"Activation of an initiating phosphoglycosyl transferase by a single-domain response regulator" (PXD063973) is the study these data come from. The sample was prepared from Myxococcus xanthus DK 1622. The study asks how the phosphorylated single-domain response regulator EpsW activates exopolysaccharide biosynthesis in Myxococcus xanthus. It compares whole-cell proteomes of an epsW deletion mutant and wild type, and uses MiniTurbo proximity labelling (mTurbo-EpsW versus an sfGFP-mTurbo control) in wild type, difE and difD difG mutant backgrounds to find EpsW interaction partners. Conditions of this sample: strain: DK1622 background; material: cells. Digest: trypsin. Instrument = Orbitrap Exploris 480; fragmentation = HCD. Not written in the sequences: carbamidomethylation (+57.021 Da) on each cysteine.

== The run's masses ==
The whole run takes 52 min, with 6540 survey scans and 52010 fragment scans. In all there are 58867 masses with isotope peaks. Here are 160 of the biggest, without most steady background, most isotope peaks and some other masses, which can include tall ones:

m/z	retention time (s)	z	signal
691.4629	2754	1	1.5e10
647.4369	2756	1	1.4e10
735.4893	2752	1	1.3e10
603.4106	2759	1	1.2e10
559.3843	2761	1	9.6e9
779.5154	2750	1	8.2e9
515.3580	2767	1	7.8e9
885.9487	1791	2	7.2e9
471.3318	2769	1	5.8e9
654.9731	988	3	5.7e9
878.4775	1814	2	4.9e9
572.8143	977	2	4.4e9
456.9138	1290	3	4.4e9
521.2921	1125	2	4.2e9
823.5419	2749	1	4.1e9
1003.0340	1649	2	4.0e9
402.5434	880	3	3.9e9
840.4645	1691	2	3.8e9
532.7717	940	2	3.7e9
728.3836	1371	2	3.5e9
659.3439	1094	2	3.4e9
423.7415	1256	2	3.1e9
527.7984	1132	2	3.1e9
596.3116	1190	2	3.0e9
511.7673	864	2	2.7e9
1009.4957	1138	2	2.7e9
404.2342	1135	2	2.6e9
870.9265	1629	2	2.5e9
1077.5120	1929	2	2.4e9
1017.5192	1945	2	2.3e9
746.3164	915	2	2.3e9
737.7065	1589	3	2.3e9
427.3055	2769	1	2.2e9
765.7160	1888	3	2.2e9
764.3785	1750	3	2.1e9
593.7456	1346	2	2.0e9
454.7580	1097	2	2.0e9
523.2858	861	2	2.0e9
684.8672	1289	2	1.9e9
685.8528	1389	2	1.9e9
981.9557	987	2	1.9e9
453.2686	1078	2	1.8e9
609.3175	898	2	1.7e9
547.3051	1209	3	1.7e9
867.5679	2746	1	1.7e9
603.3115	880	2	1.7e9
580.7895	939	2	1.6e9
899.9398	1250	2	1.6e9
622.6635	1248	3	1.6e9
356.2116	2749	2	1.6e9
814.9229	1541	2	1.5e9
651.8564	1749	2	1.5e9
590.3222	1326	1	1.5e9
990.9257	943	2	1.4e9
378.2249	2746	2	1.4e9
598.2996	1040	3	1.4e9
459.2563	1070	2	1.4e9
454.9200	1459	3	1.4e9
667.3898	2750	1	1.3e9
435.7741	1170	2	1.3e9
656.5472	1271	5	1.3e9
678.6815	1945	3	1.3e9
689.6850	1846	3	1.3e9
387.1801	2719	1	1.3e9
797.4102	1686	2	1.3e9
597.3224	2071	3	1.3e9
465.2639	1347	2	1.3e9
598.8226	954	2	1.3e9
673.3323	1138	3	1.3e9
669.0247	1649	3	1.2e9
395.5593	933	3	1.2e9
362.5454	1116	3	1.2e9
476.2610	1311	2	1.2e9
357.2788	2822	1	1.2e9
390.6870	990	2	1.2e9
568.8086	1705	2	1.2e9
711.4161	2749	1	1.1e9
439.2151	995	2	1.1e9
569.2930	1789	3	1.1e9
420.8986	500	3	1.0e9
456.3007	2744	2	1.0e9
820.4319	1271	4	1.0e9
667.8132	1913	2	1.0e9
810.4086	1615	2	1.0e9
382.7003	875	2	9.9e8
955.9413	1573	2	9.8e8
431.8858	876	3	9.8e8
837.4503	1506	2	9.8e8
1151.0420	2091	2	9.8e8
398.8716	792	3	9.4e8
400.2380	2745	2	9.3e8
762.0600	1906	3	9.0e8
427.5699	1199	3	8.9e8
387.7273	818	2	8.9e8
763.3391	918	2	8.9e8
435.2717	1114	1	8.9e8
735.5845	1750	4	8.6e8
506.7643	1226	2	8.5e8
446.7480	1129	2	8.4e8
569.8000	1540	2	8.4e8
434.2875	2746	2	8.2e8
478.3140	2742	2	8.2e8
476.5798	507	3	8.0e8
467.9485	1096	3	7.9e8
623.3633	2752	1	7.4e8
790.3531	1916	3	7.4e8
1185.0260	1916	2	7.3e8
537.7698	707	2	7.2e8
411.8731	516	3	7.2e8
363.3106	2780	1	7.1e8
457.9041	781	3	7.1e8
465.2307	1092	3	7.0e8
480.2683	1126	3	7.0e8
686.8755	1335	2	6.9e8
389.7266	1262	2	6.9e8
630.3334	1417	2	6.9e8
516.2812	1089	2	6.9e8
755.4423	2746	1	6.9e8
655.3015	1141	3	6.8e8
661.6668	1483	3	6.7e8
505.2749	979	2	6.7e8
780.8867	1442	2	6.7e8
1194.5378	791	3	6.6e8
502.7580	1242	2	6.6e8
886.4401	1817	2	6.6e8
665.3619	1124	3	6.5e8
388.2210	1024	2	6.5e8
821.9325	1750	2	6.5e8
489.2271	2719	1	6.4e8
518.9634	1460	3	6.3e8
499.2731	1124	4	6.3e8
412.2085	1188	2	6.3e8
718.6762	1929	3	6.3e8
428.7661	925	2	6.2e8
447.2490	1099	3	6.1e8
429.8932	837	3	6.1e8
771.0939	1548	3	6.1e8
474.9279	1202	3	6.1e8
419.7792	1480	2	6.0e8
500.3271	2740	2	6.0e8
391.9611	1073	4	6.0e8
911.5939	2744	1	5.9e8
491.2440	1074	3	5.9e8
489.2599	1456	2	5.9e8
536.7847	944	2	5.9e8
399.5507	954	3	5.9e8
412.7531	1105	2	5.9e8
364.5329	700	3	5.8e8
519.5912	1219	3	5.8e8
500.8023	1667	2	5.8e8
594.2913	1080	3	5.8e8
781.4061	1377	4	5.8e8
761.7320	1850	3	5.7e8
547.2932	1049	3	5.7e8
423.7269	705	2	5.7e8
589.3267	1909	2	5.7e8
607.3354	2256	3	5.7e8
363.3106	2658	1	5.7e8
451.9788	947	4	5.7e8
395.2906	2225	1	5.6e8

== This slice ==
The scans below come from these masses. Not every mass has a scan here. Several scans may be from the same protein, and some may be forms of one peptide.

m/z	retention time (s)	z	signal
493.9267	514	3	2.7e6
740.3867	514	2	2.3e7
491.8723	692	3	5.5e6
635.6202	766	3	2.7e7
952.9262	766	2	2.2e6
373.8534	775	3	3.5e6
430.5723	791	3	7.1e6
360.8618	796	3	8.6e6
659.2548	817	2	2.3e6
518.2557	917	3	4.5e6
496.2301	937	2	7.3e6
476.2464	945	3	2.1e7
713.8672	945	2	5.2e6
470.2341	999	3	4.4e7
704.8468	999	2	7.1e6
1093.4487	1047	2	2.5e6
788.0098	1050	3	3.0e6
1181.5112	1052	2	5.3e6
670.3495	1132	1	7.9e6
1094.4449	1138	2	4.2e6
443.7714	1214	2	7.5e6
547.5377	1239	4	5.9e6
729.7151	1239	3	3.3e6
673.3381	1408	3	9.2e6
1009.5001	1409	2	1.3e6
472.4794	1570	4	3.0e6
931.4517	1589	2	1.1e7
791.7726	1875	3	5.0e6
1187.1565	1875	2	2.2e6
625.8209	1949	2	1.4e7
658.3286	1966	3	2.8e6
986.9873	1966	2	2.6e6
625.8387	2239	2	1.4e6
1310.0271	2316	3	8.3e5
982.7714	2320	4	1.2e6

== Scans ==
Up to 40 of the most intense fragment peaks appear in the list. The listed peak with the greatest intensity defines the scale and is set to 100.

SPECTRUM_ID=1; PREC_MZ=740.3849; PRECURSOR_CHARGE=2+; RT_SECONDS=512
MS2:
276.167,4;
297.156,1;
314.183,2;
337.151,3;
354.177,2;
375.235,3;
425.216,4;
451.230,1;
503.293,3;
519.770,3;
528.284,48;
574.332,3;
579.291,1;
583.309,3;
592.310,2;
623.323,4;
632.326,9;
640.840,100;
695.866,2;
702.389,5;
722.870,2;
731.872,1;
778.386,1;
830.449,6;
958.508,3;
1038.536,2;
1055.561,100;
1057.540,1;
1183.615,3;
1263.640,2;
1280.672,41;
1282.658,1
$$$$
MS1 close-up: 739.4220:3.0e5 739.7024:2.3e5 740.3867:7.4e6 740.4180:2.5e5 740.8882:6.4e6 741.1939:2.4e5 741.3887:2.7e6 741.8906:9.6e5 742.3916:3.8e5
What it could be:
#1 AQPQPQQQAQVTR (99%)
Source protein: MJ0042 family finger-like domain protein (MXAN_5723, Q1D0G2)
Peak assignments: {"y2": 276.167, "b3": 297.156, "internal-QPQ": 354.177, "y3": 375.235, "b4": 425.216, "internal-QPQP": 451.230, "y4": 503.293, "y9-NH3 2+": 519.770, "y9 2+": 528.284, "y5": 574.332, "internal-PQPQQ": 579.291, "y10-H2O 2+": 583.309, "y10 2+": 592.310, "y11 2+": 640.840, "y12-H2O 2+": 695.866, "y6": 702.389, "precursor-NH3 2+": 731.872, "b7": 778.386, "y7": 830.449, "y8": 958.508, "y9-NH3": 1038.536, "y9": 1055.561, "y10": 1183.615, "y11-NH3": 1263.640, "y11": 1280.672}

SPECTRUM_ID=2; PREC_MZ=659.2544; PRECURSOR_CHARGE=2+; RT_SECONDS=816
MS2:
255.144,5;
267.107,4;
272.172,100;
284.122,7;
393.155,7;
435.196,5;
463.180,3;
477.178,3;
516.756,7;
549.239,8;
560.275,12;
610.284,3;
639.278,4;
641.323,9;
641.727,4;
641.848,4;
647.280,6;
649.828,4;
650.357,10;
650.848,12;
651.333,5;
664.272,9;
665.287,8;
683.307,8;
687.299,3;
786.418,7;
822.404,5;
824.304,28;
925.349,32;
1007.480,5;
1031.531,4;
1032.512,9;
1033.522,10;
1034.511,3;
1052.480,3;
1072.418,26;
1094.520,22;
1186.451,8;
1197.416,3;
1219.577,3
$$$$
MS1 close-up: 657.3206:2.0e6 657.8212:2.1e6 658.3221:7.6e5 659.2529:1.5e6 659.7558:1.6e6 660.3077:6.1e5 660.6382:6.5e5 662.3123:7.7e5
What it could be:
#1 MNFTCDNCQK (99%)
Source protein: MJ0042 family finger-like domain protein (MXAN_5723, Q1D0G2)
Peak assignments: {"b3": 393.155, "y3": 435.196, "y7 2+": 463.180, "b4-NH3": 477.178, "y4": 549.239, "y5": 664.272, "y6": 824.304, "y7": 925.349, "y8": 1072.418, "y9": 1186.451}

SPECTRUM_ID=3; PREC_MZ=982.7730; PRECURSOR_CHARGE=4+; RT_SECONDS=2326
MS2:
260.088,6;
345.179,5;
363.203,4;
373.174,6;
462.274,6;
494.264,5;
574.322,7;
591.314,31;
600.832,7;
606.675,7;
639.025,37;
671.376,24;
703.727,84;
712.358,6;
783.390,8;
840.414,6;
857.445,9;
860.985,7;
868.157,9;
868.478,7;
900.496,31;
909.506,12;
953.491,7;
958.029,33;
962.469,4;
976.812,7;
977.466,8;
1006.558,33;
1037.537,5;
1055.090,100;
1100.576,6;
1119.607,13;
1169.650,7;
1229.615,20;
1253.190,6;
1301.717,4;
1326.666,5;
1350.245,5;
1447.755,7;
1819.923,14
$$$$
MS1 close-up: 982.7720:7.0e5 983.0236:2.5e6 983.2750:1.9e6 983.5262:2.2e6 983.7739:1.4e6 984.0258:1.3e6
What it could be:
#1 GSDIPELAGLFEPPPAVEPPPPPPAIAAPPPPEPARPSR (99%)
Source protein: MJ0042 family finger-like domain protein (MXAN_5723, Q1D0G2)
Peak assignments: {"b3": 260.088, "a4": 345.179, "internal-PPPA": 363.203, "b4": 373.174, "internal-PPPAV": 462.274, "internal-PPAVE": 494.264, "y17 3+": 574.322, "internal-PPPAVE": 591.314, "y11 2+": 600.832, "y18 3+": 606.675, "y19 3+": 639.025, "y20 3+": 671.376, "y21 3+": 703.727, "b7": 712.358, "b8": 783.390, "b9": 840.414, "y17 2+": 860.985, "y26 3+": 868.157, "y27 3+": 900.496, "y8": 909.506, "b10": 953.491, "y19 2+": 958.029, "y9": 1006.558, "y21 2+": 1055.090, "b11": 1100.576, "y22 2+": 1119.607, "b12": 1229.615, "y25 2+": 1253.190, "y26 2+": 1301.717, "b13": 1326.666, "y27 2+": 1350.245, "b18": 1819.923}

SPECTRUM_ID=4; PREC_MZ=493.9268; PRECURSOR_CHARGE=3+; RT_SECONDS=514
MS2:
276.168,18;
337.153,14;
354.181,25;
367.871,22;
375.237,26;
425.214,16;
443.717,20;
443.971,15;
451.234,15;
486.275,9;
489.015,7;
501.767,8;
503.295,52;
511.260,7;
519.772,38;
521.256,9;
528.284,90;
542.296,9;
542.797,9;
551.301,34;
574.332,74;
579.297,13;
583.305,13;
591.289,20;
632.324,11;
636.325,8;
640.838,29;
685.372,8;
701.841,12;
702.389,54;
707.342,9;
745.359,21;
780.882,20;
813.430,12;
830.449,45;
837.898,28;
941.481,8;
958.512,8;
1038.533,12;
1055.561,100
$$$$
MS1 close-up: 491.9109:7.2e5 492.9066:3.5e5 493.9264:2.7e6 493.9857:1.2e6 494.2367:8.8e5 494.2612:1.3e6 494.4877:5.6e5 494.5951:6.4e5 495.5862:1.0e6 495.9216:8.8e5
Same neutral mass as scan 1, at another charge and at about the same time. Recurring here: scan 1's y4, y5, y6, y7, y8, y9, y9 2+ and y11 2+.
What it could be:
#1 AQPQPQQQAQVTR (99%)
Source protein: MJ0042 family finger-like domain protein (MXAN_5723, Q1D0G2)
Peak assignments: {"y2": 276.168, "internal-QPQ": 354.181, "y3": 375.237, "b4": 425.214, "internal-QPQP": 451.234, "y4": 503.295, "y9-NH3 2+": 519.772, "y9 2+": 528.284, "y5": 574.332, "y10-H2O 2+": 583.305, "y11 2+": 640.838, "y6": 702.389, "y7-NH3": 813.430, "y7": 830.449, "y8-NH3": 941.481, "y8": 958.512, "y9-NH3": 1038.533, "y9": 1055.561}

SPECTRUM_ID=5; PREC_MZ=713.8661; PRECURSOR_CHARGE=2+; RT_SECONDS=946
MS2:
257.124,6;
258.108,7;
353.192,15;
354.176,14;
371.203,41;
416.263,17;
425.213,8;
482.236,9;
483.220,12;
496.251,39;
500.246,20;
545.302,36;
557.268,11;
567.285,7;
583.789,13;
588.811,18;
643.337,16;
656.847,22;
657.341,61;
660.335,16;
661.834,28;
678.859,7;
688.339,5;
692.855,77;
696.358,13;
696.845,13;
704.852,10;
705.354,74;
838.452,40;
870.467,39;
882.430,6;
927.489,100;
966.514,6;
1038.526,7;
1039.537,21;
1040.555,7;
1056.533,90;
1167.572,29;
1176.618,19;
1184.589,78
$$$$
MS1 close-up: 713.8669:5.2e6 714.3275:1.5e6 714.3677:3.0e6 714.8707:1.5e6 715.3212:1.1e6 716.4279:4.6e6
What it could be:
#1 NKQEGPLDEGALR (99%)
Source protein: MJ0042 family finger-like domain protein (MXAN_5723, Q1D0G2)
Peak assignments: {"internal-QE": 258.108, "b3-H2O": 353.192, "b3-NH3": 354.176, "b3": 371.203, "y4": 416.263, "b4-H2O": 482.236, "b4-NH3": 483.220, "b4": 500.246, "y5": 545.302, "b5": 557.268, "y11-H2O 2+": 583.789, "y12 2+": 656.847, "y6": 660.335, "precursor-NH3 2+": 705.354, "y8": 870.467, "b8": 882.430, "y9": 927.489, "y10-H2O": 1038.526, "y10": 1056.533, "y11-NH3": 1167.572, "y11": 1184.589}

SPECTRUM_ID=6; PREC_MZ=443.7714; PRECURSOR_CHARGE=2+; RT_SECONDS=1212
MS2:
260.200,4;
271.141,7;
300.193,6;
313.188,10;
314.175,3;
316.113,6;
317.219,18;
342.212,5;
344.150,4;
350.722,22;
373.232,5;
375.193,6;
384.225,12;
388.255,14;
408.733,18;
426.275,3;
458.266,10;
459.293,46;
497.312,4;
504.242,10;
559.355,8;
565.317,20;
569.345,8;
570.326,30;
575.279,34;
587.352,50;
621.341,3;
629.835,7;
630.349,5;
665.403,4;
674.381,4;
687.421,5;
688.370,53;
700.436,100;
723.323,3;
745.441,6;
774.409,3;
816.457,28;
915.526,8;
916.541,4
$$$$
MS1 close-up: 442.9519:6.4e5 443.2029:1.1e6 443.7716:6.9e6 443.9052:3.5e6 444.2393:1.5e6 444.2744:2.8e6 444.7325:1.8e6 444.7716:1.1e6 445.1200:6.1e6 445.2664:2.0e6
What it could be:
#1 SVIQAALGK (99%)
Source protein: Sulfatase-modifying factor enzyme-like domain-containing protein (MXAN_3455, Q1D6S1)
Peak assignments: {"internal-QAA": 271.141, "b3": 300.193, "internal-IQA": 313.188, "y3": 317.219, "y7-NH3 2+": 342.212, "y7 2+": 350.722, "internal-IQAA": 384.225, "y4": 388.255, "y5": 459.293, "b6": 570.326, "y6": 587.352, "b7-H2O": 665.403, "y7": 700.436}
Likely also present: AEDVVKLAEEAR (3+, m/z 443.91): b3 316.113, y4 504.242, y5 575.279, y7 816.457, y8 915.526

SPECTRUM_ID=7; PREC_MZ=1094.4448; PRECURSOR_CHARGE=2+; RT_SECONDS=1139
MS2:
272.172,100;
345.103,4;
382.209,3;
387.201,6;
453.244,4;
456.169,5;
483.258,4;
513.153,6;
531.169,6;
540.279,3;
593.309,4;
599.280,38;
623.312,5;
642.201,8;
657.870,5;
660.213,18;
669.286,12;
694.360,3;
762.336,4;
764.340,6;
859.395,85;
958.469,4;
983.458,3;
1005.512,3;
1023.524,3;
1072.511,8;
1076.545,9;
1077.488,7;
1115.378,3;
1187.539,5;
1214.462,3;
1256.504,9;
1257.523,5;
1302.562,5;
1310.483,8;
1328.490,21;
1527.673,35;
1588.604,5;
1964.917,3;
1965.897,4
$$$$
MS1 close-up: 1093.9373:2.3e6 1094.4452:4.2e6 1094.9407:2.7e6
What it could be:
#1 N(+0.98)GGDGEEPQDDGGVPYPDDPR picked at isotope +1 (90%)
Source protein: MJ0042 family finger-like domain protein (MXAN_5723, Q1D0G2)
Peak assignments: {"y2": 272.172, "b4": 345.103, "y3": 387.201, "b6": 531.169, "y5": 599.280, "b7-H2O": 642.201, "b7": 660.213, "y6": 762.336, "y14 2+": 764.340, "y7": 859.395, "y8": 958.469, "y10": 1072.511, "b11": 1115.378, "y11": 1187.539, "y12": 1302.562, "b14-H2O": 1310.483, "b14": 1328.490, "y14": 1527.673, "b16": 1588.604}

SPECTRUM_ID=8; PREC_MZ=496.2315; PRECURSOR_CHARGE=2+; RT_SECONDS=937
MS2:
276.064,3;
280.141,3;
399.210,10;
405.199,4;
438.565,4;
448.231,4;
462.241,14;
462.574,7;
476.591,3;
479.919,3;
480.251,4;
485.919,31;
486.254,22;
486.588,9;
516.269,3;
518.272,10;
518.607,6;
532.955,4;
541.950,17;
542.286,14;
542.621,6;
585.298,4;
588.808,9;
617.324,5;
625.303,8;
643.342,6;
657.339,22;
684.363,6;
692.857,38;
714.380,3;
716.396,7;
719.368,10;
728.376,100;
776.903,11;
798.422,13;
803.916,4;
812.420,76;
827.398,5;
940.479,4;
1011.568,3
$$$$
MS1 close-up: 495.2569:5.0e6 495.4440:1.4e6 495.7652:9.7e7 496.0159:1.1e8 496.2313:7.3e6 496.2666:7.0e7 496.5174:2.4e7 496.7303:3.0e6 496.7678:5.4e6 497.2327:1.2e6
What it could be:
#1 DCVEAELR (85%)
Source protein: MJ0042 family finger-like domain protein (MXAN_5723, Q1D0G2)
Peak assignments: {"b2": 276.064, "y5": 617.324, "y6": 716.396}

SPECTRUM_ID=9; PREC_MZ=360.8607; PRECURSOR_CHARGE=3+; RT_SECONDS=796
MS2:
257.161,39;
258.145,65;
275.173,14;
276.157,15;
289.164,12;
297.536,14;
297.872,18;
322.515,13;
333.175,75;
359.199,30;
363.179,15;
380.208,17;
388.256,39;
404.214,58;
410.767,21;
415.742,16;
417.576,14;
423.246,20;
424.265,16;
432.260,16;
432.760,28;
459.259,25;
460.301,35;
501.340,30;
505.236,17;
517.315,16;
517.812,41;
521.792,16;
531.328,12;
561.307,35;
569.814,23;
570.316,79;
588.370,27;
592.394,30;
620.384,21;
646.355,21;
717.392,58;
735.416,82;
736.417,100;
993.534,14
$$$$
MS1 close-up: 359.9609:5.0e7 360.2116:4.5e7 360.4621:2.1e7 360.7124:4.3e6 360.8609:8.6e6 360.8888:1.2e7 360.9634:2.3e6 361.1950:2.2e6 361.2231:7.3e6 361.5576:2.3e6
What it could be:
#1 YSIADEKVR (99%)
Source protein: MJ0042 family finger-like domain protein (MXAN_5723, Q1D0G2)
Peak assignments: {"y2-NH3": 257.161, "y6 2+": 359.199, "y7 2+": 415.742, "y8 2+": 459.259, "y4": 531.328, "y5": 646.355, "y6": 717.392}
Likely also present: KHNLSLLQK (3+, m/z 360.89): y2 275.173, b3 380.208, y3 388.256, y4 501.340, y5 588.370

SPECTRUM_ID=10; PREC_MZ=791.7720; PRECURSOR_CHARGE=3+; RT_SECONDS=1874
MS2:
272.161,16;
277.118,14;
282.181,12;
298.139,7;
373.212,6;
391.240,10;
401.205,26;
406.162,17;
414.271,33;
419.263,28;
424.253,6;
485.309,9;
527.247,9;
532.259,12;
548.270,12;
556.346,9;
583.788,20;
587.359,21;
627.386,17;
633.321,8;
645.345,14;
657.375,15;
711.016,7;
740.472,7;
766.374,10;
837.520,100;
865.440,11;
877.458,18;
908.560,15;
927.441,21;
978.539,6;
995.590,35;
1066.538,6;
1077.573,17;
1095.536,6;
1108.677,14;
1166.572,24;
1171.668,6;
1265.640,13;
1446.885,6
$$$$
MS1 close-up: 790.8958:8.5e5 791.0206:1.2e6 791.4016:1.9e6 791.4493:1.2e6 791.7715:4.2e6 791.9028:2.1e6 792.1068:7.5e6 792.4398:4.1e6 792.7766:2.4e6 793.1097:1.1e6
What it could be:
#1 SLAEPEASAAPAAVISAPIAAAPVAK (99%)
Source protein: MJ0042 family finger-like domain protein (MXAN_5723, Q1D0G2)
Peak assignments: {"b3": 272.161, "internal-API": 282.181, "internal-AEP": 298.139, "a4": 373.212, "b4": 401.205, "y4": 414.271, "y9 2+": 419.263, "internal-PIAAA": 424.253, "y5": 485.309, "internal-PEASAA": 527.247, "y6": 556.346, "y7": 627.386, "y8": 740.472, "y9": 837.520, "y10": 908.560, "b10": 927.441, "y22-NH3 2+": 978.539, "y11": 995.590, "b12": 1095.536, "y12": 1108.677, "b13": 1166.572, "b14": 1265.640, "y16": 1446.885}
Likely also present: FEEVSLGYPVQWK (2+, m/z 791.40): b2 277.118, b3 406.162, y5 657.375, y7 877.458, y9 1077.573

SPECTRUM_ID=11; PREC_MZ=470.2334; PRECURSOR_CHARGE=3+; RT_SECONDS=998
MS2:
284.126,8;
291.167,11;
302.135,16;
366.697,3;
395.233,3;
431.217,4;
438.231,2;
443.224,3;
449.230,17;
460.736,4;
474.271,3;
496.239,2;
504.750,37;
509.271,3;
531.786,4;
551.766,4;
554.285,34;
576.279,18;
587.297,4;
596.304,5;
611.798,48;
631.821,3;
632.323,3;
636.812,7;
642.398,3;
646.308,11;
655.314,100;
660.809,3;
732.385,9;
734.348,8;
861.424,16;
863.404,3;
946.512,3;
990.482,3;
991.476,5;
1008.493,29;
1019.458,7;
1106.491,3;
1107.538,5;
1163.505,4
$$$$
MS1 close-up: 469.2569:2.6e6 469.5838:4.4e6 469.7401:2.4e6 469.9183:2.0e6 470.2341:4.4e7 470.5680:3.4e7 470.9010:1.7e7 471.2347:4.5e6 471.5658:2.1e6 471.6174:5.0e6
What it could be:
#1 VSDVFERPGMSGK (99%)
Source protein: MaoC domain protein (MXAN_4673, Q1D3D4)
Peak assignments: {"b3-H2O": 284.126, "y3": 291.167, "b3": 302.135, "y7 2+": 366.697, "y8 2+": 431.217, "y9-NH3 2+": 496.239, "y9 2+": 504.750, "y10 2+": 554.285, "y6": 576.279, "y11 2+": 611.798, "y12-H2O 2+": 646.308, "y12 2+": 655.314, "y7": 732.385, "y8": 861.424, "y9-H2O": 990.482, "y9-NH3": 991.476, "y9": 1008.493}

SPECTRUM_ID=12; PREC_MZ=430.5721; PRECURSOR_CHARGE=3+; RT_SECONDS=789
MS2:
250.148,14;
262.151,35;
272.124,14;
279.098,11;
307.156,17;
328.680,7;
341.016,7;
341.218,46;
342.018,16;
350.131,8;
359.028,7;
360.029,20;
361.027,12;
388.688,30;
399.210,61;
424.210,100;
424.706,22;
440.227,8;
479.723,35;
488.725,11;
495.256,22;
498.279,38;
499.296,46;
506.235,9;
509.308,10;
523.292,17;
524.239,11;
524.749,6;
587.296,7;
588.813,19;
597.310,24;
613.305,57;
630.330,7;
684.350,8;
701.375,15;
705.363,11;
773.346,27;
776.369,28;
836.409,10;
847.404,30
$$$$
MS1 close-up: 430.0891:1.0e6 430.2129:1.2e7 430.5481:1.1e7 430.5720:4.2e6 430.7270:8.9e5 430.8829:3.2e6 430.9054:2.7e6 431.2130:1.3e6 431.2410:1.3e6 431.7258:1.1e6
What it could be:
#1 LMGREPPPAPPK (90%)
Source protein: MJ0042 family finger-like domain protein (MXAN_5723, Q1D0G2)
Peak assignments: {"y3": 341.218, "y5": 509.308, "y10 2+": 523.292, "b5": 587.296, "y11 2+": 588.813, "b6": 684.350}
Likely also present: QLAEAYDVHSR (3+, m/z 430.21): y2 262.151, y3 399.210, y4 498.279, y5 613.305, y6 776.369, y7 847.404

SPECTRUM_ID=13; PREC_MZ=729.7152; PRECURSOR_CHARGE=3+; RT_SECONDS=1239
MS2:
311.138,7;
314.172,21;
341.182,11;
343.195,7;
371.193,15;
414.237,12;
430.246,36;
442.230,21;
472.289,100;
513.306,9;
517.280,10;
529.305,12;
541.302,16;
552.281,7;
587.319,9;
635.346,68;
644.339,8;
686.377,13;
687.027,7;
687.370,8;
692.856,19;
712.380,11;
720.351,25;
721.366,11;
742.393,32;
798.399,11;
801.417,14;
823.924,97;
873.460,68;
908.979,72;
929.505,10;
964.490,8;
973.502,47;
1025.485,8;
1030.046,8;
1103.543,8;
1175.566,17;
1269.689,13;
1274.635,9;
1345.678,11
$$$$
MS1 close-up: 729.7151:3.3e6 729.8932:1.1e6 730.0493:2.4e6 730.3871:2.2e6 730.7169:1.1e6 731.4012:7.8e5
What it could be:
#1 GALEAVYVDPDKKDVDPTVR (99%)
Source protein: MJ0042 family finger-like domain protein (MXAN_5723, Q1D0G2)
Peak assignments: {"internal-ALE": 314.172, "internal-PDK": 341.182, "a4": 343.195, "b4": 371.193, "a5": 414.237, "b5": 442.230, "y4": 472.289, "a6": 513.306, "y9 2+": 529.305, "b6": 541.302, "y5": 587.319, "y11 2+": 635.346, "y6": 686.377, "y18 3+": 687.027, "y12 2+": 692.856, "y13 2+": 742.393, "y7": 801.417, "y14 2+": 823.924, "y15 2+": 873.460, "y16 2+": 908.979, "y8": 929.505, "y17-H2O 2+": 964.490, "y17 2+": 973.502, "y18 2+": 1030.046, "y11": 1269.689}

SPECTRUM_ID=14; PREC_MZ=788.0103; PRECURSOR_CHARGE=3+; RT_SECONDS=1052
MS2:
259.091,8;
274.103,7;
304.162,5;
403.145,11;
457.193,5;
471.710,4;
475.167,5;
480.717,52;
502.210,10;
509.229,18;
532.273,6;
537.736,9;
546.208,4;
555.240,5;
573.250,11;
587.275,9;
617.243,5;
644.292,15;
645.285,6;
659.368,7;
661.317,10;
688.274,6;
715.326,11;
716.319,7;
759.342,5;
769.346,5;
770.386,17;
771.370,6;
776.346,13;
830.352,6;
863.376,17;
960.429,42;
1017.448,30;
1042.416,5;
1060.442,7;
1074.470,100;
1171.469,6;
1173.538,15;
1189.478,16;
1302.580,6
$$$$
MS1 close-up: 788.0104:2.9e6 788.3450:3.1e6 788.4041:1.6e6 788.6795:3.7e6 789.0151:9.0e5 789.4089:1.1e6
What it could be:
#1 SGEEVAAADTEEVGGPSDEEVER (99%)
Source protein: MJ0042 family finger-like domain protein (MXAN_5723, Q1D0G2)
Peak assignments: {"internal-EE": 259.091, "b3": 274.103, "y2": 304.162, "b4": 403.145, "y8-H2O 2+": 471.710, "internal-DTEE": 475.167, "y8 2+": 480.717, "b5": 502.210, "y9 2+": 509.229, "y4": 532.273, "y10 2+": 537.736, "b6-H2O": 555.240, "b6": 573.250, "y11 2+": 587.275, "b7": 644.292, "y5": 661.317, "b8": 715.326, "y13 2+": 716.319, "y6": 776.346, "b9": 830.352, "y7": 863.376, "y8": 960.429, "y9": 1017.448, "b11": 1060.442, "y10": 1074.470, "b12-H2O": 1171.469, "y11": 1173.538, "b12": 1189.478, "y12": 1302.580}

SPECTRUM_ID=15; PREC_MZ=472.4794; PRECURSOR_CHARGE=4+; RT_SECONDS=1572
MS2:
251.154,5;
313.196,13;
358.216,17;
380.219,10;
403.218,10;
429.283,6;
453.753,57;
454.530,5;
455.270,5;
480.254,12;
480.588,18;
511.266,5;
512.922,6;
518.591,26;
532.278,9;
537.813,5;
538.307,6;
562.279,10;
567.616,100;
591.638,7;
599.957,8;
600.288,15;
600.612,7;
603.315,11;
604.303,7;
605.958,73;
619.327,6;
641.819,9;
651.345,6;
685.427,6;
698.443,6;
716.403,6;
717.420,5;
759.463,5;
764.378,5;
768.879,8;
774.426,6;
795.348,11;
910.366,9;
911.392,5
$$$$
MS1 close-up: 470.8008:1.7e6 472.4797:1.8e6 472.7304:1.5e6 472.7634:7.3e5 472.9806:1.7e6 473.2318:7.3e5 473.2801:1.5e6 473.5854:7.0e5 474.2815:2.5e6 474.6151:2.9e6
What it could be:
#1 ADFDRFNDFSLRPMR (99%)
Source protein: Sulfatase-modifying factor enzyme-like domain-containing protein (MXAN_3455, Q1D6S1)
Peak assignments: {"y6 2+": 380.219, "y3": 403.218, "y7 2+": 453.753, "y11 3+": 480.254, "y11 3+ 13C": 480.588, "y8 2+": 511.266, "y12 3+": 518.591, "y13 3+": 567.616, "y14 3+": 605.958, "y10 2+": 641.819, "y12-NH3 2+": 768.879}

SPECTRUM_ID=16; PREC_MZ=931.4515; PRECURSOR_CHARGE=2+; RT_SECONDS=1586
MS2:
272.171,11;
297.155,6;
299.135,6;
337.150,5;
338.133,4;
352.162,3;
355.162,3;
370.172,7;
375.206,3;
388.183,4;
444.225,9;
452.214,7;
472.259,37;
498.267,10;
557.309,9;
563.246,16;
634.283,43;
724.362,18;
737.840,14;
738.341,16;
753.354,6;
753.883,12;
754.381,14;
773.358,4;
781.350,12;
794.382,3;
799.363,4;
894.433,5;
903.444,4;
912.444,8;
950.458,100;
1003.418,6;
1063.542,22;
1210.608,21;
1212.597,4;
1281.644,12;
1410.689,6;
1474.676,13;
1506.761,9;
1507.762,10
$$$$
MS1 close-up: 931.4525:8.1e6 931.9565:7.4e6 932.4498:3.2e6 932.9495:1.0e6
What it could be:
#1 EPEPQAFIPEPEPEPR (99%)
Source protein: MJ0042 family finger-like domain protein (MXAN_5723, Q1D0G2)
Peak assignments: {"y2": 272.171, "internal-PQA": 297.155, "internal-EPQ-H2O": 337.150, "b3-H2O": 338.133, "internal-EPQ": 355.162, "internal-PQAF": 444.225, "internal-PEPQ": 452.214, "y4": 498.267, "internal-PQAFI": 557.309, "b5-H2O": 563.246, "b6-H2O": 634.283, "y6": 724.362, "y13 2+": 753.883, "y13 2+ 13C": 754.381, "b7-H2O": 781.350, "b7": 799.363, "b8-H2O": 894.433, "b8": 912.444, "y8": 950.458, "y9": 1063.542, "y10": 1210.608, "y11": 1281.644, "y13": 1506.761, "y13 13C": 1507.762}
Likely also present: ASGTAPADM(+15.99)ACDLLPPMK (2+, m/z 931.43): y3 375.206, b5 388.183, y4 472.259, y13 1474.676

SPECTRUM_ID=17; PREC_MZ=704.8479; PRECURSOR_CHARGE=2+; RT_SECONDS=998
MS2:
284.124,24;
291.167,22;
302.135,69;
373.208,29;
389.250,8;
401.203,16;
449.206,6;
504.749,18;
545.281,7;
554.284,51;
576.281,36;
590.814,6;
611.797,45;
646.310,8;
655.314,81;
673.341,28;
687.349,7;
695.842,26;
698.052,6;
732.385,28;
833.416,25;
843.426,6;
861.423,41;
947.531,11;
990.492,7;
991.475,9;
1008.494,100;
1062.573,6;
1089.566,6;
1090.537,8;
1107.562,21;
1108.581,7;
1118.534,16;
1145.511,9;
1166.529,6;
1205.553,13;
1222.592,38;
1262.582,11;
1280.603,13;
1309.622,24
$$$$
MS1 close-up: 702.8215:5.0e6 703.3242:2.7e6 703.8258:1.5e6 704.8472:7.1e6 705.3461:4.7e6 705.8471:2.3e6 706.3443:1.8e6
The same neutral mass as scan 11, in a different charge state and at about the same time. Shared peaks include that scan's y6, y7, y8, y9, y9 2+, y10 2+, y11 2+ and y12 2+.
What it could be:
#1 VSDVFERPGMSGK (99%)
Source protein: MaoC domain protein (MXAN_4673, Q1D3D4)
Peak assignments: {"b3-H2O": 284.124, "y3": 291.167, "b3": 302.135, "a4": 373.208, "b4": 401.203, "internal-SDVF": 449.206, "y9 2+": 504.749, "y10-H2O 2+": 545.281, "y10 2+": 554.284, "y6": 576.281, "y11 2+": 611.797, "y12-H2O 2+": 646.310, "y12 2+": 655.314, "precursor-H2O 2+": 695.842, "y7": 732.385, "b7": 833.416, "y8": 861.423, "y9-NH3": 991.475, "y9": 1008.494, "y10-NH3": 1090.537, "y10": 1107.562, "b10": 1118.534, "b11": 1205.553, "y11": 1222.592, "b12": 1262.582, "y12": 1309.622}

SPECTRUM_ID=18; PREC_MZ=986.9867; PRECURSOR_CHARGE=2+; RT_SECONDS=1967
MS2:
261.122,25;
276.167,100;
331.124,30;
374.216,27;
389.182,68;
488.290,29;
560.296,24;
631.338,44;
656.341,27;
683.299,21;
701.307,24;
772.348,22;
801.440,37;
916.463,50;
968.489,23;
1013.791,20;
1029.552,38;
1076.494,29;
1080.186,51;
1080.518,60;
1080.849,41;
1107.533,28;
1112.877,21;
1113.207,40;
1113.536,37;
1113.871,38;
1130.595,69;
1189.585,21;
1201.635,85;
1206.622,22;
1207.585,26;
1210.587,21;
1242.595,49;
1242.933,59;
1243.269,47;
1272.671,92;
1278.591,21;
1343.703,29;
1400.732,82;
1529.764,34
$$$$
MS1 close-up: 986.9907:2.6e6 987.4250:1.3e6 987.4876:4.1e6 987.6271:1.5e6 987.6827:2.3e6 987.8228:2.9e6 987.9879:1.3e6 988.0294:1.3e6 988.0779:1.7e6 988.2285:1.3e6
What it could be:
#1 ASGDLEGAAATLDAVAWQAR (99%)
Source protein: Sulfatase-modifying factor enzyme-like domain-containing protein (MXAN_3455, Q1D6S1)
Peak assignments: {"b4": 331.124, "y3": 374.216, "y4": 560.296, "y5": 631.338, "b8-H2O": 683.299, "b8": 701.307, "b9": 772.348, "y7": 801.440, "y8": 916.463, "y9": 1029.552, "y10": 1130.595, "y11": 1201.635, "y12": 1272.671, "y13": 1343.703, "y14": 1400.732, "y15": 1529.764}

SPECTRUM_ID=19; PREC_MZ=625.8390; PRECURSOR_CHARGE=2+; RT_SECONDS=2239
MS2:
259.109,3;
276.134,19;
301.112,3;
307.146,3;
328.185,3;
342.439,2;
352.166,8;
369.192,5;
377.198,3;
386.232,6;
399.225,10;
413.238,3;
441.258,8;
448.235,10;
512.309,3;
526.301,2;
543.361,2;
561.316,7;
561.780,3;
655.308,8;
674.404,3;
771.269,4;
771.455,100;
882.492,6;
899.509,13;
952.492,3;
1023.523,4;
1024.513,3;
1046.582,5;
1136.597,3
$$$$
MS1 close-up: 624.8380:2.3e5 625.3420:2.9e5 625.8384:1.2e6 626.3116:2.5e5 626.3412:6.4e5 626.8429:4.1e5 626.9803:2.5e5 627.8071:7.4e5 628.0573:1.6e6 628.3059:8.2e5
What it could be:
#1 GFFQPLLAMAR (99%)
Source protein: Cytokinin riboside 5'-monophosphate phosphoribohydrolase (MXAN_4631, Q1D3H6)
Peak assignments: {"internal-FQ": 276.134, "b3": 352.166, "y3": 377.198, "y7 2+": 386.232, "y4": 448.235, "y5": 561.316, "y6": 674.404, "y7": 771.455, "y8-NH3": 882.492, "y8": 899.509, "y9": 1046.582}

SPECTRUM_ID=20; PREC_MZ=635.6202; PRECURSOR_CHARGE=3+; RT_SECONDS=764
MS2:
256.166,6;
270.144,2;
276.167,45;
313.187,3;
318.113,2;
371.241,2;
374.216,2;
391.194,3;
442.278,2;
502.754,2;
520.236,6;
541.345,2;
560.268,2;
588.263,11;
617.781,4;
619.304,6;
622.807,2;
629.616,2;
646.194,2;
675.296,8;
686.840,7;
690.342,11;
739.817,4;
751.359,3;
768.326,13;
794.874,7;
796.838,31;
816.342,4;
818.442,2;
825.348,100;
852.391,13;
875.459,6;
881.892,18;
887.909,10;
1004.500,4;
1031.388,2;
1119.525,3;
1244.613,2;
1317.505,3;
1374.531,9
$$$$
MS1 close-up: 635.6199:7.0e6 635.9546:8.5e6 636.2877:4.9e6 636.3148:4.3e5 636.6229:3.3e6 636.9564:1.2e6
What it could be:
#1 AALGGGEDDDEGKAVEDTR (99%)
Source protein: MJ0042 family finger-like domain protein (MXAN_5723, Q1D0G2)
Peak assignments: {"b3": 256.166, "y2": 276.167, "b4": 313.187, "y3": 391.194, "y9 2+": 502.754, "y4": 520.236, "y10 2+": 560.268, "y17 3+": 588.263, "y11 2+": 617.781, "y5": 619.304, "precursor-H2O 3+": 629.616, "y12 2+": 675.296, "y6": 690.342, "y13 2+": 739.817, "y14 2+": 768.326, "y15 2+": 796.838, "y16-H2O 2+": 816.342, "y7": 818.442, "y16 2+": 825.348, "y8": 875.459, "y17 2+": 881.892, "y9": 1004.500, "y10": 1119.525}

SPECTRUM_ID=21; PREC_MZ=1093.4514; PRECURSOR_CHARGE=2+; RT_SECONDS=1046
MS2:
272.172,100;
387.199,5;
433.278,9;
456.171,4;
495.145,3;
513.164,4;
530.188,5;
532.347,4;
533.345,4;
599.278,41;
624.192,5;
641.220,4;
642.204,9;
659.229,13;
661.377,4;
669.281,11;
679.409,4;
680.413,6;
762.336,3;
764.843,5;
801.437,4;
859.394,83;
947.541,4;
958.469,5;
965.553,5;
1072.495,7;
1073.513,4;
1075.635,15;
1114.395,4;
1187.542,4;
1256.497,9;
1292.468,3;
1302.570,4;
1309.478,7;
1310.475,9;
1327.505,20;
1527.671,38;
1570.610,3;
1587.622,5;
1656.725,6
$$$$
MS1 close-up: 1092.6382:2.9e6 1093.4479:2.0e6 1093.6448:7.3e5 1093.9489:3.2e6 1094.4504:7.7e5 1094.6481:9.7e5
What it could be:
#1 NGGDGEEPQDDGGVPYPDDPR (99%)
Source protein: MJ0042 family finger-like domain protein (MXAN_5723, Q1D0G2)
Peak assignments: {"y2": 272.172, "y3": 387.199, "internal-PQDD": 456.171, "b6-NH3": 513.164, "b6": 530.188, "y5": 599.278, "b7-H2O": 641.220, "b7-NH3": 642.204, "b7": 659.229, "y6": 762.336, "y7": 859.394, "y8": 958.469, "y10": 1072.495, "b11": 1114.395, "y11": 1187.542, "y12": 1302.570, "b14-H2O": 1309.478, "b14-NH3": 1310.475, "b14": 1327.505, "y14": 1527.671, "b16-NH3": 1570.610, "b16": 1587.622, "y15": 1656.725}

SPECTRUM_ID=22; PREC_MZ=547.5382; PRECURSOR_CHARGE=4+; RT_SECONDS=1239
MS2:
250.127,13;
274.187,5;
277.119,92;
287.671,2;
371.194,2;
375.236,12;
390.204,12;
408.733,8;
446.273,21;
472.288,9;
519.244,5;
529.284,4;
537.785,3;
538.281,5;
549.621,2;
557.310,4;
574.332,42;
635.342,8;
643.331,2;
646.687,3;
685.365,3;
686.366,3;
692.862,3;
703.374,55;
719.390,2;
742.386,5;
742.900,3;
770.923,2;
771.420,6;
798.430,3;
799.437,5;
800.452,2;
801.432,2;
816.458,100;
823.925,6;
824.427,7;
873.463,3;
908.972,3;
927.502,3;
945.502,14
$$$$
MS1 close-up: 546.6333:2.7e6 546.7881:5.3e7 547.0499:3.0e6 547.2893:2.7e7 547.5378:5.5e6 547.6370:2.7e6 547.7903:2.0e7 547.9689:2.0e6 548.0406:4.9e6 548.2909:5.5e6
The same neutral mass as scan 13, in a different charge state and at about the same time. The peaks in common include scan 13's b4, y4, y11 2+, y12 2+, y13 2+, y14 2+, y15 2+ and y16 2+.
What it could be:
#1 GALEAVYVDPDKKDVDPTVR (90%)
Source protein: MJ0042 family finger-like domain protein (MXAN_5723, Q1D0G2)
Peak assignments: {"y2": 274.187, "b4": 371.194, "y3": 375.236, "y4": 472.288, "y14 3+": 549.621, "y11 2+": 635.342, "b13-NH3 2+": 685.365, "y12 2+": 692.862, "y13 2+": 742.386, "y14 2+": 823.925, "y14 2+ 13C": 824.427, "y15 2+": 873.463, "y16 2+": 908.972}

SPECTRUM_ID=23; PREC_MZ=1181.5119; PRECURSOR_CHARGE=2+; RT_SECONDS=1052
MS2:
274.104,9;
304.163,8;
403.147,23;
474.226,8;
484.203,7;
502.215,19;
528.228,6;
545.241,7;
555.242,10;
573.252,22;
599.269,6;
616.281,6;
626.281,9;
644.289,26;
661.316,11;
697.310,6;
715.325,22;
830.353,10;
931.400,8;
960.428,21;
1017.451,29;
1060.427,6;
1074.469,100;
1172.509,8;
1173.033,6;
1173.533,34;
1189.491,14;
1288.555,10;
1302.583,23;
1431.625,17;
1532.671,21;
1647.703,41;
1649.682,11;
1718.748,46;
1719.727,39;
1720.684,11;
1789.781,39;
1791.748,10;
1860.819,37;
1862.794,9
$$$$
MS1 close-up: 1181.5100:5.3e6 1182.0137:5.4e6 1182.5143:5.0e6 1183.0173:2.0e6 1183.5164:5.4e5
Same neutral mass as scan 14, in a different charge state and at about the same time. Recurring here: that scan's b12, y2, y5, y8, y9, y10, y11 and y12.
What it could be:
#1 SGEEVAAADTEEVGGPSDEEVER (99%)
Source protein: MJ0042 family finger-like domain protein (MXAN_5723, Q1D0G2)
Peak assignments: {"b3": 274.104, "y2": 304.163, "b4": 403.147, "b5-H2O": 484.203, "b5": 502.215, "b6-H2O": 555.242, "b6": 573.252, "b7-H2O": 626.281, "b7": 644.289, "y5": 661.316, "b8-H2O": 697.310, "b8": 715.325, "b9": 830.353, "b10": 931.400, "y8": 960.428, "y9": 1017.451, "y10": 1074.469, "precursor-H2O 2+": 1172.509, "y11": 1173.533, "b12": 1189.491, "b13": 1288.555, "y12": 1302.583, "y13": 1431.625, "y14": 1532.671, "y15": 1647.703, "y16": 1718.748, "y17": 1789.781, "y18": 1860.819}

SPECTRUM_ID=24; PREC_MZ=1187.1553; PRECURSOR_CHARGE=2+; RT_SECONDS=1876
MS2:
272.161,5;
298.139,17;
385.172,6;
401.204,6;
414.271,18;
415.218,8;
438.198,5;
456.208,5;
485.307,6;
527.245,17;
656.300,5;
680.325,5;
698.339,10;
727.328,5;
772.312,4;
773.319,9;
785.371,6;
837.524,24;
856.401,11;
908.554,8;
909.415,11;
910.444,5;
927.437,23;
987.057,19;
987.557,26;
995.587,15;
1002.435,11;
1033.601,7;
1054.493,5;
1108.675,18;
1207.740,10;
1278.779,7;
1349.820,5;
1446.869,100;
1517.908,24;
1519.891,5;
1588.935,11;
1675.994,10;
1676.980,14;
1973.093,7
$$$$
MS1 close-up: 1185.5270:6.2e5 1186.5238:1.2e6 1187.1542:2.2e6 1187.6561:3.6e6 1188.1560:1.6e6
Same neutral mass as scan 10, at another charge and at about the same time. Shared peaks include scan 10's b10, y4, y5, y9, y10, y11, y12 and y16.
What it could be:
#1 SLAEPEASAAPAAVISAPIAAAPVAK (99%)
Source protein: MJ0042 family finger-like domain protein (MXAN_5723, Q1D0G2)
Peak assignments: {"b3": 272.161, "internal-AEP": 298.139, "internal-PEAS": 385.172, "b4": 401.204, "y4": 414.271, "internal-PEASA": 456.208, "y5": 485.307, "internal-PEASAA": 527.245, "b7-H2O": 680.325, "b7": 698.339, "b8": 785.371, "y9": 837.524, "b9": 856.401, "y10": 908.554, "b10": 927.437, "y22 2+": 987.057, "y22 2+ 13C": 987.557, "y11": 995.587, "y12": 1108.675, "y13": 1207.740, "y14": 1278.779, "y15": 1349.820, "y16": 1446.869, "y17": 1517.908, "y18": 1588.935, "y19": 1675.994, "y22": 1973.093}

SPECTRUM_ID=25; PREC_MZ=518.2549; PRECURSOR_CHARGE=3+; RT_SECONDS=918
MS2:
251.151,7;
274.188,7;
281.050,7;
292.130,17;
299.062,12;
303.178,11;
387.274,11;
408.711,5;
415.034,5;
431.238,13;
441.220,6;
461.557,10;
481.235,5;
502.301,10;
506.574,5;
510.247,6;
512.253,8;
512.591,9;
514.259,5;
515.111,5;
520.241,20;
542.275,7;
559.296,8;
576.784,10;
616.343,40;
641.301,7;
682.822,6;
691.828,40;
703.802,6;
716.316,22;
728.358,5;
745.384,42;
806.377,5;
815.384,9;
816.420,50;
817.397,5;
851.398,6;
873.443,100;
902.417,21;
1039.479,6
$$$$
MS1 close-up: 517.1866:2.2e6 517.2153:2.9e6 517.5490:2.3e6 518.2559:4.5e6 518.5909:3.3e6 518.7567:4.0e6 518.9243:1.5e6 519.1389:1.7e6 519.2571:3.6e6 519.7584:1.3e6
What it could be:
#1 GLTELHSVGSMHER (99%)
Source protein: Cytokinin riboside 5'-monophosphate phosphoribohydrolase (MXAN_4631, Q1D3H6)
Peak assignments: {"y3": 441.220, "y12 3+": 461.557, "precursor-H2O 3+": 512.253, "precursor-H2O 3+ 13C": 512.591, "y9 2+": 520.241, "y10 2+": 576.784, "y11 2+": 641.301, "y12-H2O 2+": 682.822, "y12 2+": 691.828, "y6": 716.316, "y7": 815.384, "y8": 902.417, "y9": 1039.479}
Likely also present: YGAENDLVR (2+, m/z 518.76): y2 274.188, b3 292.130, y3 387.274, y4 502.301, y5 616.343, y6 745.384, y7 816.420, y8 873.443

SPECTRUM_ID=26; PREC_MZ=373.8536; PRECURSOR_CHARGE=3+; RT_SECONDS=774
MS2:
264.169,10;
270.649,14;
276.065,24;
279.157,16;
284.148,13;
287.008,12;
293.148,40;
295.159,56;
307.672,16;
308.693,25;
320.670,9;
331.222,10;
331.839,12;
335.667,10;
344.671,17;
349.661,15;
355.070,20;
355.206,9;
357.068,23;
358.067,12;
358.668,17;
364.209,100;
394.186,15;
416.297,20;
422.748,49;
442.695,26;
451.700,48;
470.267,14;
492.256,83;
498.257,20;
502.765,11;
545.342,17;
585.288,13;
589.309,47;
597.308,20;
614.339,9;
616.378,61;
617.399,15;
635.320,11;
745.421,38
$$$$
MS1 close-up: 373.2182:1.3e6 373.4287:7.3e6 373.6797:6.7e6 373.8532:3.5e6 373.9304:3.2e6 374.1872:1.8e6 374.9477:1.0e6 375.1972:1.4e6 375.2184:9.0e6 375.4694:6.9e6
What it could be:
#1 DCVEAELRK (99%)
Source protein: MJ0042 family finger-like domain protein (MXAN_5723, Q1D0G2)
Peak assignments: {"y4-H2O 2+": 264.169, "b2": 276.065, "y5 2+": 308.693, "y6-H2O 2+": 364.209, "y3": 416.297, "y7 2+": 422.748, "y8 2+": 502.765, "y4": 545.342, "y5": 616.378, "y6": 745.421}

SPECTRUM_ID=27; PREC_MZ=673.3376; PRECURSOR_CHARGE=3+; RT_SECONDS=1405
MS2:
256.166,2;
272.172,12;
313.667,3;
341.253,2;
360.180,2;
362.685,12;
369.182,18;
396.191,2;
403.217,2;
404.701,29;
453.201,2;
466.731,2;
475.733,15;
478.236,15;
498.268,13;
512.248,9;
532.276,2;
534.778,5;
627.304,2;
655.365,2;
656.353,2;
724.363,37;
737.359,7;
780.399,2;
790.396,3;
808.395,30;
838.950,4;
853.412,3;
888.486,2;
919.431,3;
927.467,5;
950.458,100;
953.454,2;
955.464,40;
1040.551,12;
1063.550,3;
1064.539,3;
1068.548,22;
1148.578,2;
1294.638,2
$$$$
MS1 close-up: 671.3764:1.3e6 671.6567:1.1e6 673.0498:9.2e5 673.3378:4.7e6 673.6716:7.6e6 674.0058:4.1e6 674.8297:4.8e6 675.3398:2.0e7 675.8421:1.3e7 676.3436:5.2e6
Compared with scan 16, this peptide measures about 156.10 Da heavier. Recurring here: that scan's y2, y4, y6, y8 and y9. Shifted by that mass: scan 16's b7 to 955.464 (b8 here), b8 to 1068.548 (b9 here).
What it could be:
#1 REPEPQAFIPEPEPEPR (99%)
Source protein: MJ0042 family finger-like domain protein (MXAN_5723, Q1D0G2)
Peak assignments: {"y2": 272.172, "b6-H2O 2+": 360.180, "y6 2+": 362.685, "b6 2+": 369.182, "b7-NH3 2+": 396.191, "b7 2+": 404.701, "internal-EPEP": 453.201, "y8-H2O 2+": 466.731, "y8 2+": 475.733, "b8 2+": 478.236, "y4": 498.268, "b4": 512.248, "y9 2+": 532.276, "b9 2+": 534.778, "y6": 724.363, "b6": 737.359, "a7": 780.399, "b7": 808.395, "y7": 853.412, "a8": 927.467, "y8": 950.458, "b8": 955.464, "a9": 1040.551, "y9": 1063.550, "b9": 1068.548, "b10-NH3": 1148.578, "b11": 1294.638}

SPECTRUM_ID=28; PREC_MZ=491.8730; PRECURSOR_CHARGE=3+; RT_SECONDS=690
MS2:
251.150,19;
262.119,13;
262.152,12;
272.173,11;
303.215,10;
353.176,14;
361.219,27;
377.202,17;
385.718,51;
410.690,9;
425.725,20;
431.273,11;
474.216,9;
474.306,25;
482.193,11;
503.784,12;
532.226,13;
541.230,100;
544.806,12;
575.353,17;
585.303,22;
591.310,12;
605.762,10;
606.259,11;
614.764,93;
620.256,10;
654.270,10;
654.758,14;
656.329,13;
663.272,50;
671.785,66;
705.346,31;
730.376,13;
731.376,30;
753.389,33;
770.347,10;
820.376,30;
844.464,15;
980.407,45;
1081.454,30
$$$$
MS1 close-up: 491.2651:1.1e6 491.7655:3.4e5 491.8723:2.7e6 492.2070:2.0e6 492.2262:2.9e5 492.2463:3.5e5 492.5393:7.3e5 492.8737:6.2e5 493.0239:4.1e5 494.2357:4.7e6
Against scan 2, the neutral mass is about 156.10 Da heavier. Shifted by that mass: that scan's y3 to 591.310 (y4 here), y4 to 705.346 (y5 here), y5 to 820.376 (y6 here), y6 to 980.407 (y7 here), y7 to 1081.454 (y8 here).
What it could be:
#1 MNFTCDNCQKR (99%)
Source protein: MJ0042 family finger-like domain protein (MXAN_5723, Q1D0G2)
Peak assignments: {"internal-NF": 262.119, "y2": 303.215, "y5 2+": 353.176, "y6 2+": 410.690, "y3": 431.273, "y7-NH3 2+": 482.193, "y8-H2O 2+": 532.226, "y8 2+": 541.230, "y4": 591.310, "y9-H2O 2+": 605.762, "y9-H2O 2+ 13C": 606.259, "y9 2+": 614.764, "y10-NH3 2+": 663.272, "y10 2+": 671.785, "y5": 705.346, "y6": 820.376, "y7": 980.407, "y8": 1081.454}

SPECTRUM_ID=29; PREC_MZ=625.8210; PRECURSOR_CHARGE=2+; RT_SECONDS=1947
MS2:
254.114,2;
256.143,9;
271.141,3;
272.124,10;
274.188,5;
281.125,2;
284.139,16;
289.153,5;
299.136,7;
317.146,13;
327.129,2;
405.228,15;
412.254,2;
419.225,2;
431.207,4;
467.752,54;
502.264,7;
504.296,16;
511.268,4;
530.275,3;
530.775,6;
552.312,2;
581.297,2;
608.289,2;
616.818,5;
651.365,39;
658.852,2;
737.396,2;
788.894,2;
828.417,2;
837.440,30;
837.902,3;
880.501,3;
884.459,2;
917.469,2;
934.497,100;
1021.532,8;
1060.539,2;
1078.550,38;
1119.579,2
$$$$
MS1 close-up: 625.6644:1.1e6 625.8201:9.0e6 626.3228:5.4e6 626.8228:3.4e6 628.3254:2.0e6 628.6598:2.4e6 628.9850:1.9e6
What it could be:
#1 ATGSPWFVMVR (99%)
Source protein: MJ0042 family finger-like domain protein (MXAN_5723, Q1D0G2)
Peak assignments: {"internal-PW-CO": 256.143, "y2": 274.188, "internal-PW": 284.139, "a4": 289.153, "b4-H2O": 299.136, "b4": 317.146, "y3": 405.228, "y6 2+": 419.225, "internal-PWF": 431.207, "y7 2+": 467.752, "y8-H2O 2+": 502.264, "y4": 504.296, "y8 2+": 511.268, "internal-PWFV": 530.275, "y9-H2O 2+": 530.775, "y10-H2O 2+": 581.297, "precursor-H2O 2+": 616.818, "y5": 651.365, "y6": 837.440, "y7-NH3": 917.469, "y7": 934.497, "y8": 1021.532, "y9-H2O": 1060.539, "y9": 1078.550}

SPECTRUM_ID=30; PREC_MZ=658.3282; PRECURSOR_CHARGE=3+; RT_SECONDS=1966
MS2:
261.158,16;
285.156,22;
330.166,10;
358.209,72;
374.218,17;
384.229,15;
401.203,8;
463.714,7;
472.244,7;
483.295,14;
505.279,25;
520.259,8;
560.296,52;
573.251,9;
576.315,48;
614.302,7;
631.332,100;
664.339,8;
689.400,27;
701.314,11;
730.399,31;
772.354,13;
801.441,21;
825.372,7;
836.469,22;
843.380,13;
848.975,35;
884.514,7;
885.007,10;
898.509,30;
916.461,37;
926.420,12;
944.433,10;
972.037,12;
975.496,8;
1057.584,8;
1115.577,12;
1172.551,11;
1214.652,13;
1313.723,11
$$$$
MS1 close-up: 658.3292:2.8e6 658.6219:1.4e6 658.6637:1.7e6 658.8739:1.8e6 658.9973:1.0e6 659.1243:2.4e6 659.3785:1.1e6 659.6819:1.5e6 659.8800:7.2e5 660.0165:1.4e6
Same neutral mass as scan 18, in a different charge state and at about the same time. The peaks in common include scan 18's b8, b9, y3, y4, y5, y7 and y8.
What it could be:
#1 ASGDLEGAAATLDAVAWQAR (99%)
Source protein: Sulfatase-modifying factor enzyme-like domain-containing protein (MXAN_3455, Q1D6S1)
Peak assignments: {"internal-TLD": 330.166, "y3": 374.218, "internal-ATLD": 401.203, "y4": 560.296, "b6": 573.251, "y5-NH3": 614.302, "y5": 631.332, "b8": 701.314, "y6": 730.399, "b9": 772.354, "y7": 801.441, "b10-H2O": 825.372, "b10": 843.380, "y8": 916.461, "b11-H2O": 926.420, "b11": 944.433, "b13": 1172.551}

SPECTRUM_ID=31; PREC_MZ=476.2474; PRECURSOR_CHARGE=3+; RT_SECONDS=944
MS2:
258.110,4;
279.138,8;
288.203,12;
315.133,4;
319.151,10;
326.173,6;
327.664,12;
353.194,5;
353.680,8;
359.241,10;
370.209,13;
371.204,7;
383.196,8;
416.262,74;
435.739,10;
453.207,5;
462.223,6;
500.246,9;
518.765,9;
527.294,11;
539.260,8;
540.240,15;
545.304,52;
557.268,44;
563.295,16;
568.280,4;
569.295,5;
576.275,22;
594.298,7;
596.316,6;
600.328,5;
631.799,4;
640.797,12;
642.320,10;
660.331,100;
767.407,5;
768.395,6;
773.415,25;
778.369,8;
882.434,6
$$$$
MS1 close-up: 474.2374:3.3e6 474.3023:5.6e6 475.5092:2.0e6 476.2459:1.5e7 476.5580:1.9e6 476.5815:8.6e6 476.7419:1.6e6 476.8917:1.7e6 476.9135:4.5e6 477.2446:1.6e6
Same neutral mass as scan 5, at another charge and at about the same time. Shared peaks include that scan's b3, b4, b5, b8, y4, y5 and y6.
What it could be:
#1 NKQEGPLDEGALR (99%)
Source protein: MJ0042 family finger-like domain protein (MXAN_5723, Q1D0G2)
Peak assignments: {"internal-QE": 258.110, "b5 2+": 279.138, "y2": 288.203, "internal-QEG": 315.133, "b6-NH3 2+": 319.151, "internal-PLD": 326.173, "b6 2+": 327.664, "b3-H2O": 353.194, "y3": 359.241, "b3": 371.204, "y4": 416.262, "y8 2+": 435.739, "b4": 500.246, "y5-H2O": 527.294, "b5-H2O": 539.260, "b5-NH3": 540.240, "y5": 545.304, "b5": 557.268, "y6-H2O": 642.320, "y6": 660.331, "b7": 767.407, "y7": 773.415, "b8": 882.434}

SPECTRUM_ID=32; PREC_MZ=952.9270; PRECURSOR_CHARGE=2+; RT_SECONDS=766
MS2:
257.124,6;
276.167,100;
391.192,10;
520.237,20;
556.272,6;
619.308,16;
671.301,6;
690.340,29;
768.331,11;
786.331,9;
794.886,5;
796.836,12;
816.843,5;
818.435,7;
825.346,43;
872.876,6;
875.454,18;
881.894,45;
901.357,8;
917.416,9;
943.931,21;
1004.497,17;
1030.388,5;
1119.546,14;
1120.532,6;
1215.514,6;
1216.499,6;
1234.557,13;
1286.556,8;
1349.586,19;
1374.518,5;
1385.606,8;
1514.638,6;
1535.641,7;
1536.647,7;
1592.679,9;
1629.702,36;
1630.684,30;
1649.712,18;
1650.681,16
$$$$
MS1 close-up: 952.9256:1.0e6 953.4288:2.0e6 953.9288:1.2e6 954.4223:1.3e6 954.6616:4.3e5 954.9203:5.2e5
Same neutral mass as scan 20, in a different charge state and at about the same time. The peaks in common include that scan's y7, y8, y9, y10, y14 2+, y15 2+, y16 2+ and y17 2+.
What it could be:
#1 AALGGGEDDDEGKAVEDTR (99%)
Source protein: MJ0042 family finger-like domain protein (MXAN_5723, Q1D0G2)
Peak assignments: {"y2": 276.167, "y3": 391.192, "y4": 520.237, "b7": 556.272, "y5": 619.308, "b8": 671.301, "y6": 690.340, "y14 2+": 768.331, "b9": 786.331, "y15 2+": 796.836, "y16-NH3 2+": 816.843, "y7": 818.435, "y16 2+": 825.346, "y17-H2O 2+": 872.876, "y8": 875.454, "y17 2+": 881.894, "b10": 901.357, "y18 2+": 917.416, "precursor-H2O 2+": 943.931, "y9": 1004.497, "b11": 1030.388, "y10": 1119.546, "b13": 1215.514, "y11": 1234.557, "b14": 1286.556, "y12": 1349.586, "b15": 1385.606, "b16": 1514.638, "y14": 1535.641, "y14 13C": 1536.647, "y15": 1592.679, "b17": 1629.702, "y16": 1649.712}

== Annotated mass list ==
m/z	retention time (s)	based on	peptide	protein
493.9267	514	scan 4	AQPQPQQQAQVTR	MJ0042 family finger-like domain protein (Q1D0G2)
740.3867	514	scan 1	AQPQPQQQAQVTR	MJ0042 family finger-like domain protein (Q1D0G2)
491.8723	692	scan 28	MNFTCDNCQKR	MJ0042 family finger-like domain protein (Q1D0G2)
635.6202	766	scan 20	AALGGGEDDDEGKAVEDTR	MJ0042 family finger-like domain protein (Q1D0G2)
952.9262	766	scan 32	AALGGGEDDDEGKAVEDTR	MJ0042 family finger-like domain protein (Q1D0G2)
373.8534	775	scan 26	DCVEAELRK	MJ0042 family finger-like domain protein (Q1D0G2)
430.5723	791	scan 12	LMGREPPPAPPK	MJ0042 family finger-like domain protein (Q1D0G2)
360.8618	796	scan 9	YSIADEKVR	MJ0042 family finger-like domain protein (Q1D0G2)
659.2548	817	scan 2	MNFTCDNCQK	MJ0042 family finger-like domain protein (Q1D0G2)
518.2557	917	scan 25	GLTELHSVGSMHER	Cytokinin riboside 5'-monophosphate phosphoribohydrolase (Q1D3H6)
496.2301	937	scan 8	DCVEAELR	MJ0042 family finger-like domain protein (Q1D0G2)
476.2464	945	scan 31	NKQEGPLDEGALR	MJ0042 family finger-like domain protein (Q1D0G2)
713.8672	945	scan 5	NKQEGPLDEGALR	MJ0042 family finger-like domain protein (Q1D0G2)
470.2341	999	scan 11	VSDVFERPGMSGK	MaoC domain protein (Q1D3D4)
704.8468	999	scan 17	VSDVFERPGMSGK	MaoC domain protein (Q1D3D4)
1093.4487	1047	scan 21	NGGDGEEPQDDGGVPYPDDPR	MJ0042 family finger-like domain protein (Q1D0G2)
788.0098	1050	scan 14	SGEEVAAADTEEVGGPSDEEVER	MJ0042 family finger-like domain protein (Q1D0G2)
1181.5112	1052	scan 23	SGEEVAAADTEEVGGPSDEEVER	MJ0042 family finger-like domain protein (Q1D0G2)
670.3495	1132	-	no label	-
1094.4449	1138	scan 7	N(+0.98)GGDGEEPQDDGGVPYPDDPR picked at isotope +1	MJ0042 family finger-like domain protein (Q1D0G2)
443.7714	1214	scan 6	SVIQAALGK	Sulfatase-modifying factor enzyme-like domain-containing protein (Q1D6S1)
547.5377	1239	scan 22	GALEAVYVDPDKKDVDPTVR	MJ0042 family finger-like domain protein (Q1D0G2)
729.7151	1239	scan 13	GALEAVYVDPDKKDVDPTVR	MJ0042 family finger-like domain protein (Q1D0G2)
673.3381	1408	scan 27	REPEPQAFIPEPEPEPR	MJ0042 family finger-like domain protein (Q1D0G2)
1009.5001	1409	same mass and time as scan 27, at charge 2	REPEPQAFIPEPEPEPR	MJ0042 family finger-like domain protein (Q1D0G2)
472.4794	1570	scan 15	ADFDRFNDFSLRPMR	Sulfatase-modifying factor enzyme-like domain-containing protein (Q1D6S1)
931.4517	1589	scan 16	EPEPQAFIPEPEPEPR	MJ0042 family finger-like domain protein (Q1D0G2)
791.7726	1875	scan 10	SLAEPEASAAPAAVISAPIAAAPVAK	MJ0042 family finger-like domain protein (Q1D0G2)
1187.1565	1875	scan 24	SLAEPEASAAPAAVISAPIAAAPVAK	MJ0042 family finger-like domain protein (Q1D0G2)
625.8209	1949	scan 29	ATGSPWFVMVR	MJ0042 family finger-like domain protein (Q1D0G2)
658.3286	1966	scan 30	ASGDLEGAAATLDAVAWQAR	Sulfatase-modifying factor enzyme-like domain-containing protein (Q1D6S1)
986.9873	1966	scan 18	ASGDLEGAAATLDAVAWQAR	Sulfatase-modifying factor enzyme-like domain-containing protein (Q1D6S1)
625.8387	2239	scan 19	GFFQPLLAMAR	Cytokinin riboside 5'-monophosphate phosphoribohydrolase (Q1D3H6)
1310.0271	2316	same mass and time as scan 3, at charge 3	GSDIPELAGLFEPPPAVEPPPPPPAIAAPPPPEPARPSR	MJ0042 family finger-like domain protein (Q1D0G2)
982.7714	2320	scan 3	GSDIPELAGLFEPPPAVEPPPPPPAIAAPPPPEPARPSR	MJ0042 family finger-like domain protein (Q1D0G2)

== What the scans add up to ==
- Scans 1, 2, 3, 4, 5, 7, 8, 9, 10, 12, 13, 14, 16, 20, 21, 22, 23, 24, 26, 27, 28, 29, 31 and 32: 17 peptides of MJ0042 family finger-like domain protein (MXAN_5723, Q1D0G2). These scans cover residues 1-20, 63-88, 110-133, 158-196, 202-218, 246-258, 288-327, 400-411, 446-488 and 499-507 of its 577 residues.
- Scans 6, 15, 18 and 30: 3 peptides of Sulfatase-modifying factor enzyme-like domain-containing protein (MXAN_3455, Q1D6S1). These scans cover residues 2-10, 16-35 and 244-258 of its 349 residues.
- Scans 19 and 25: 2 peptides of Cytokinin riboside 5'-monophosphate phosphoribohydrolase (MXAN_4631, Q1D3H6). These scans cover residues 79-92 and 139-149 of its 197 residues.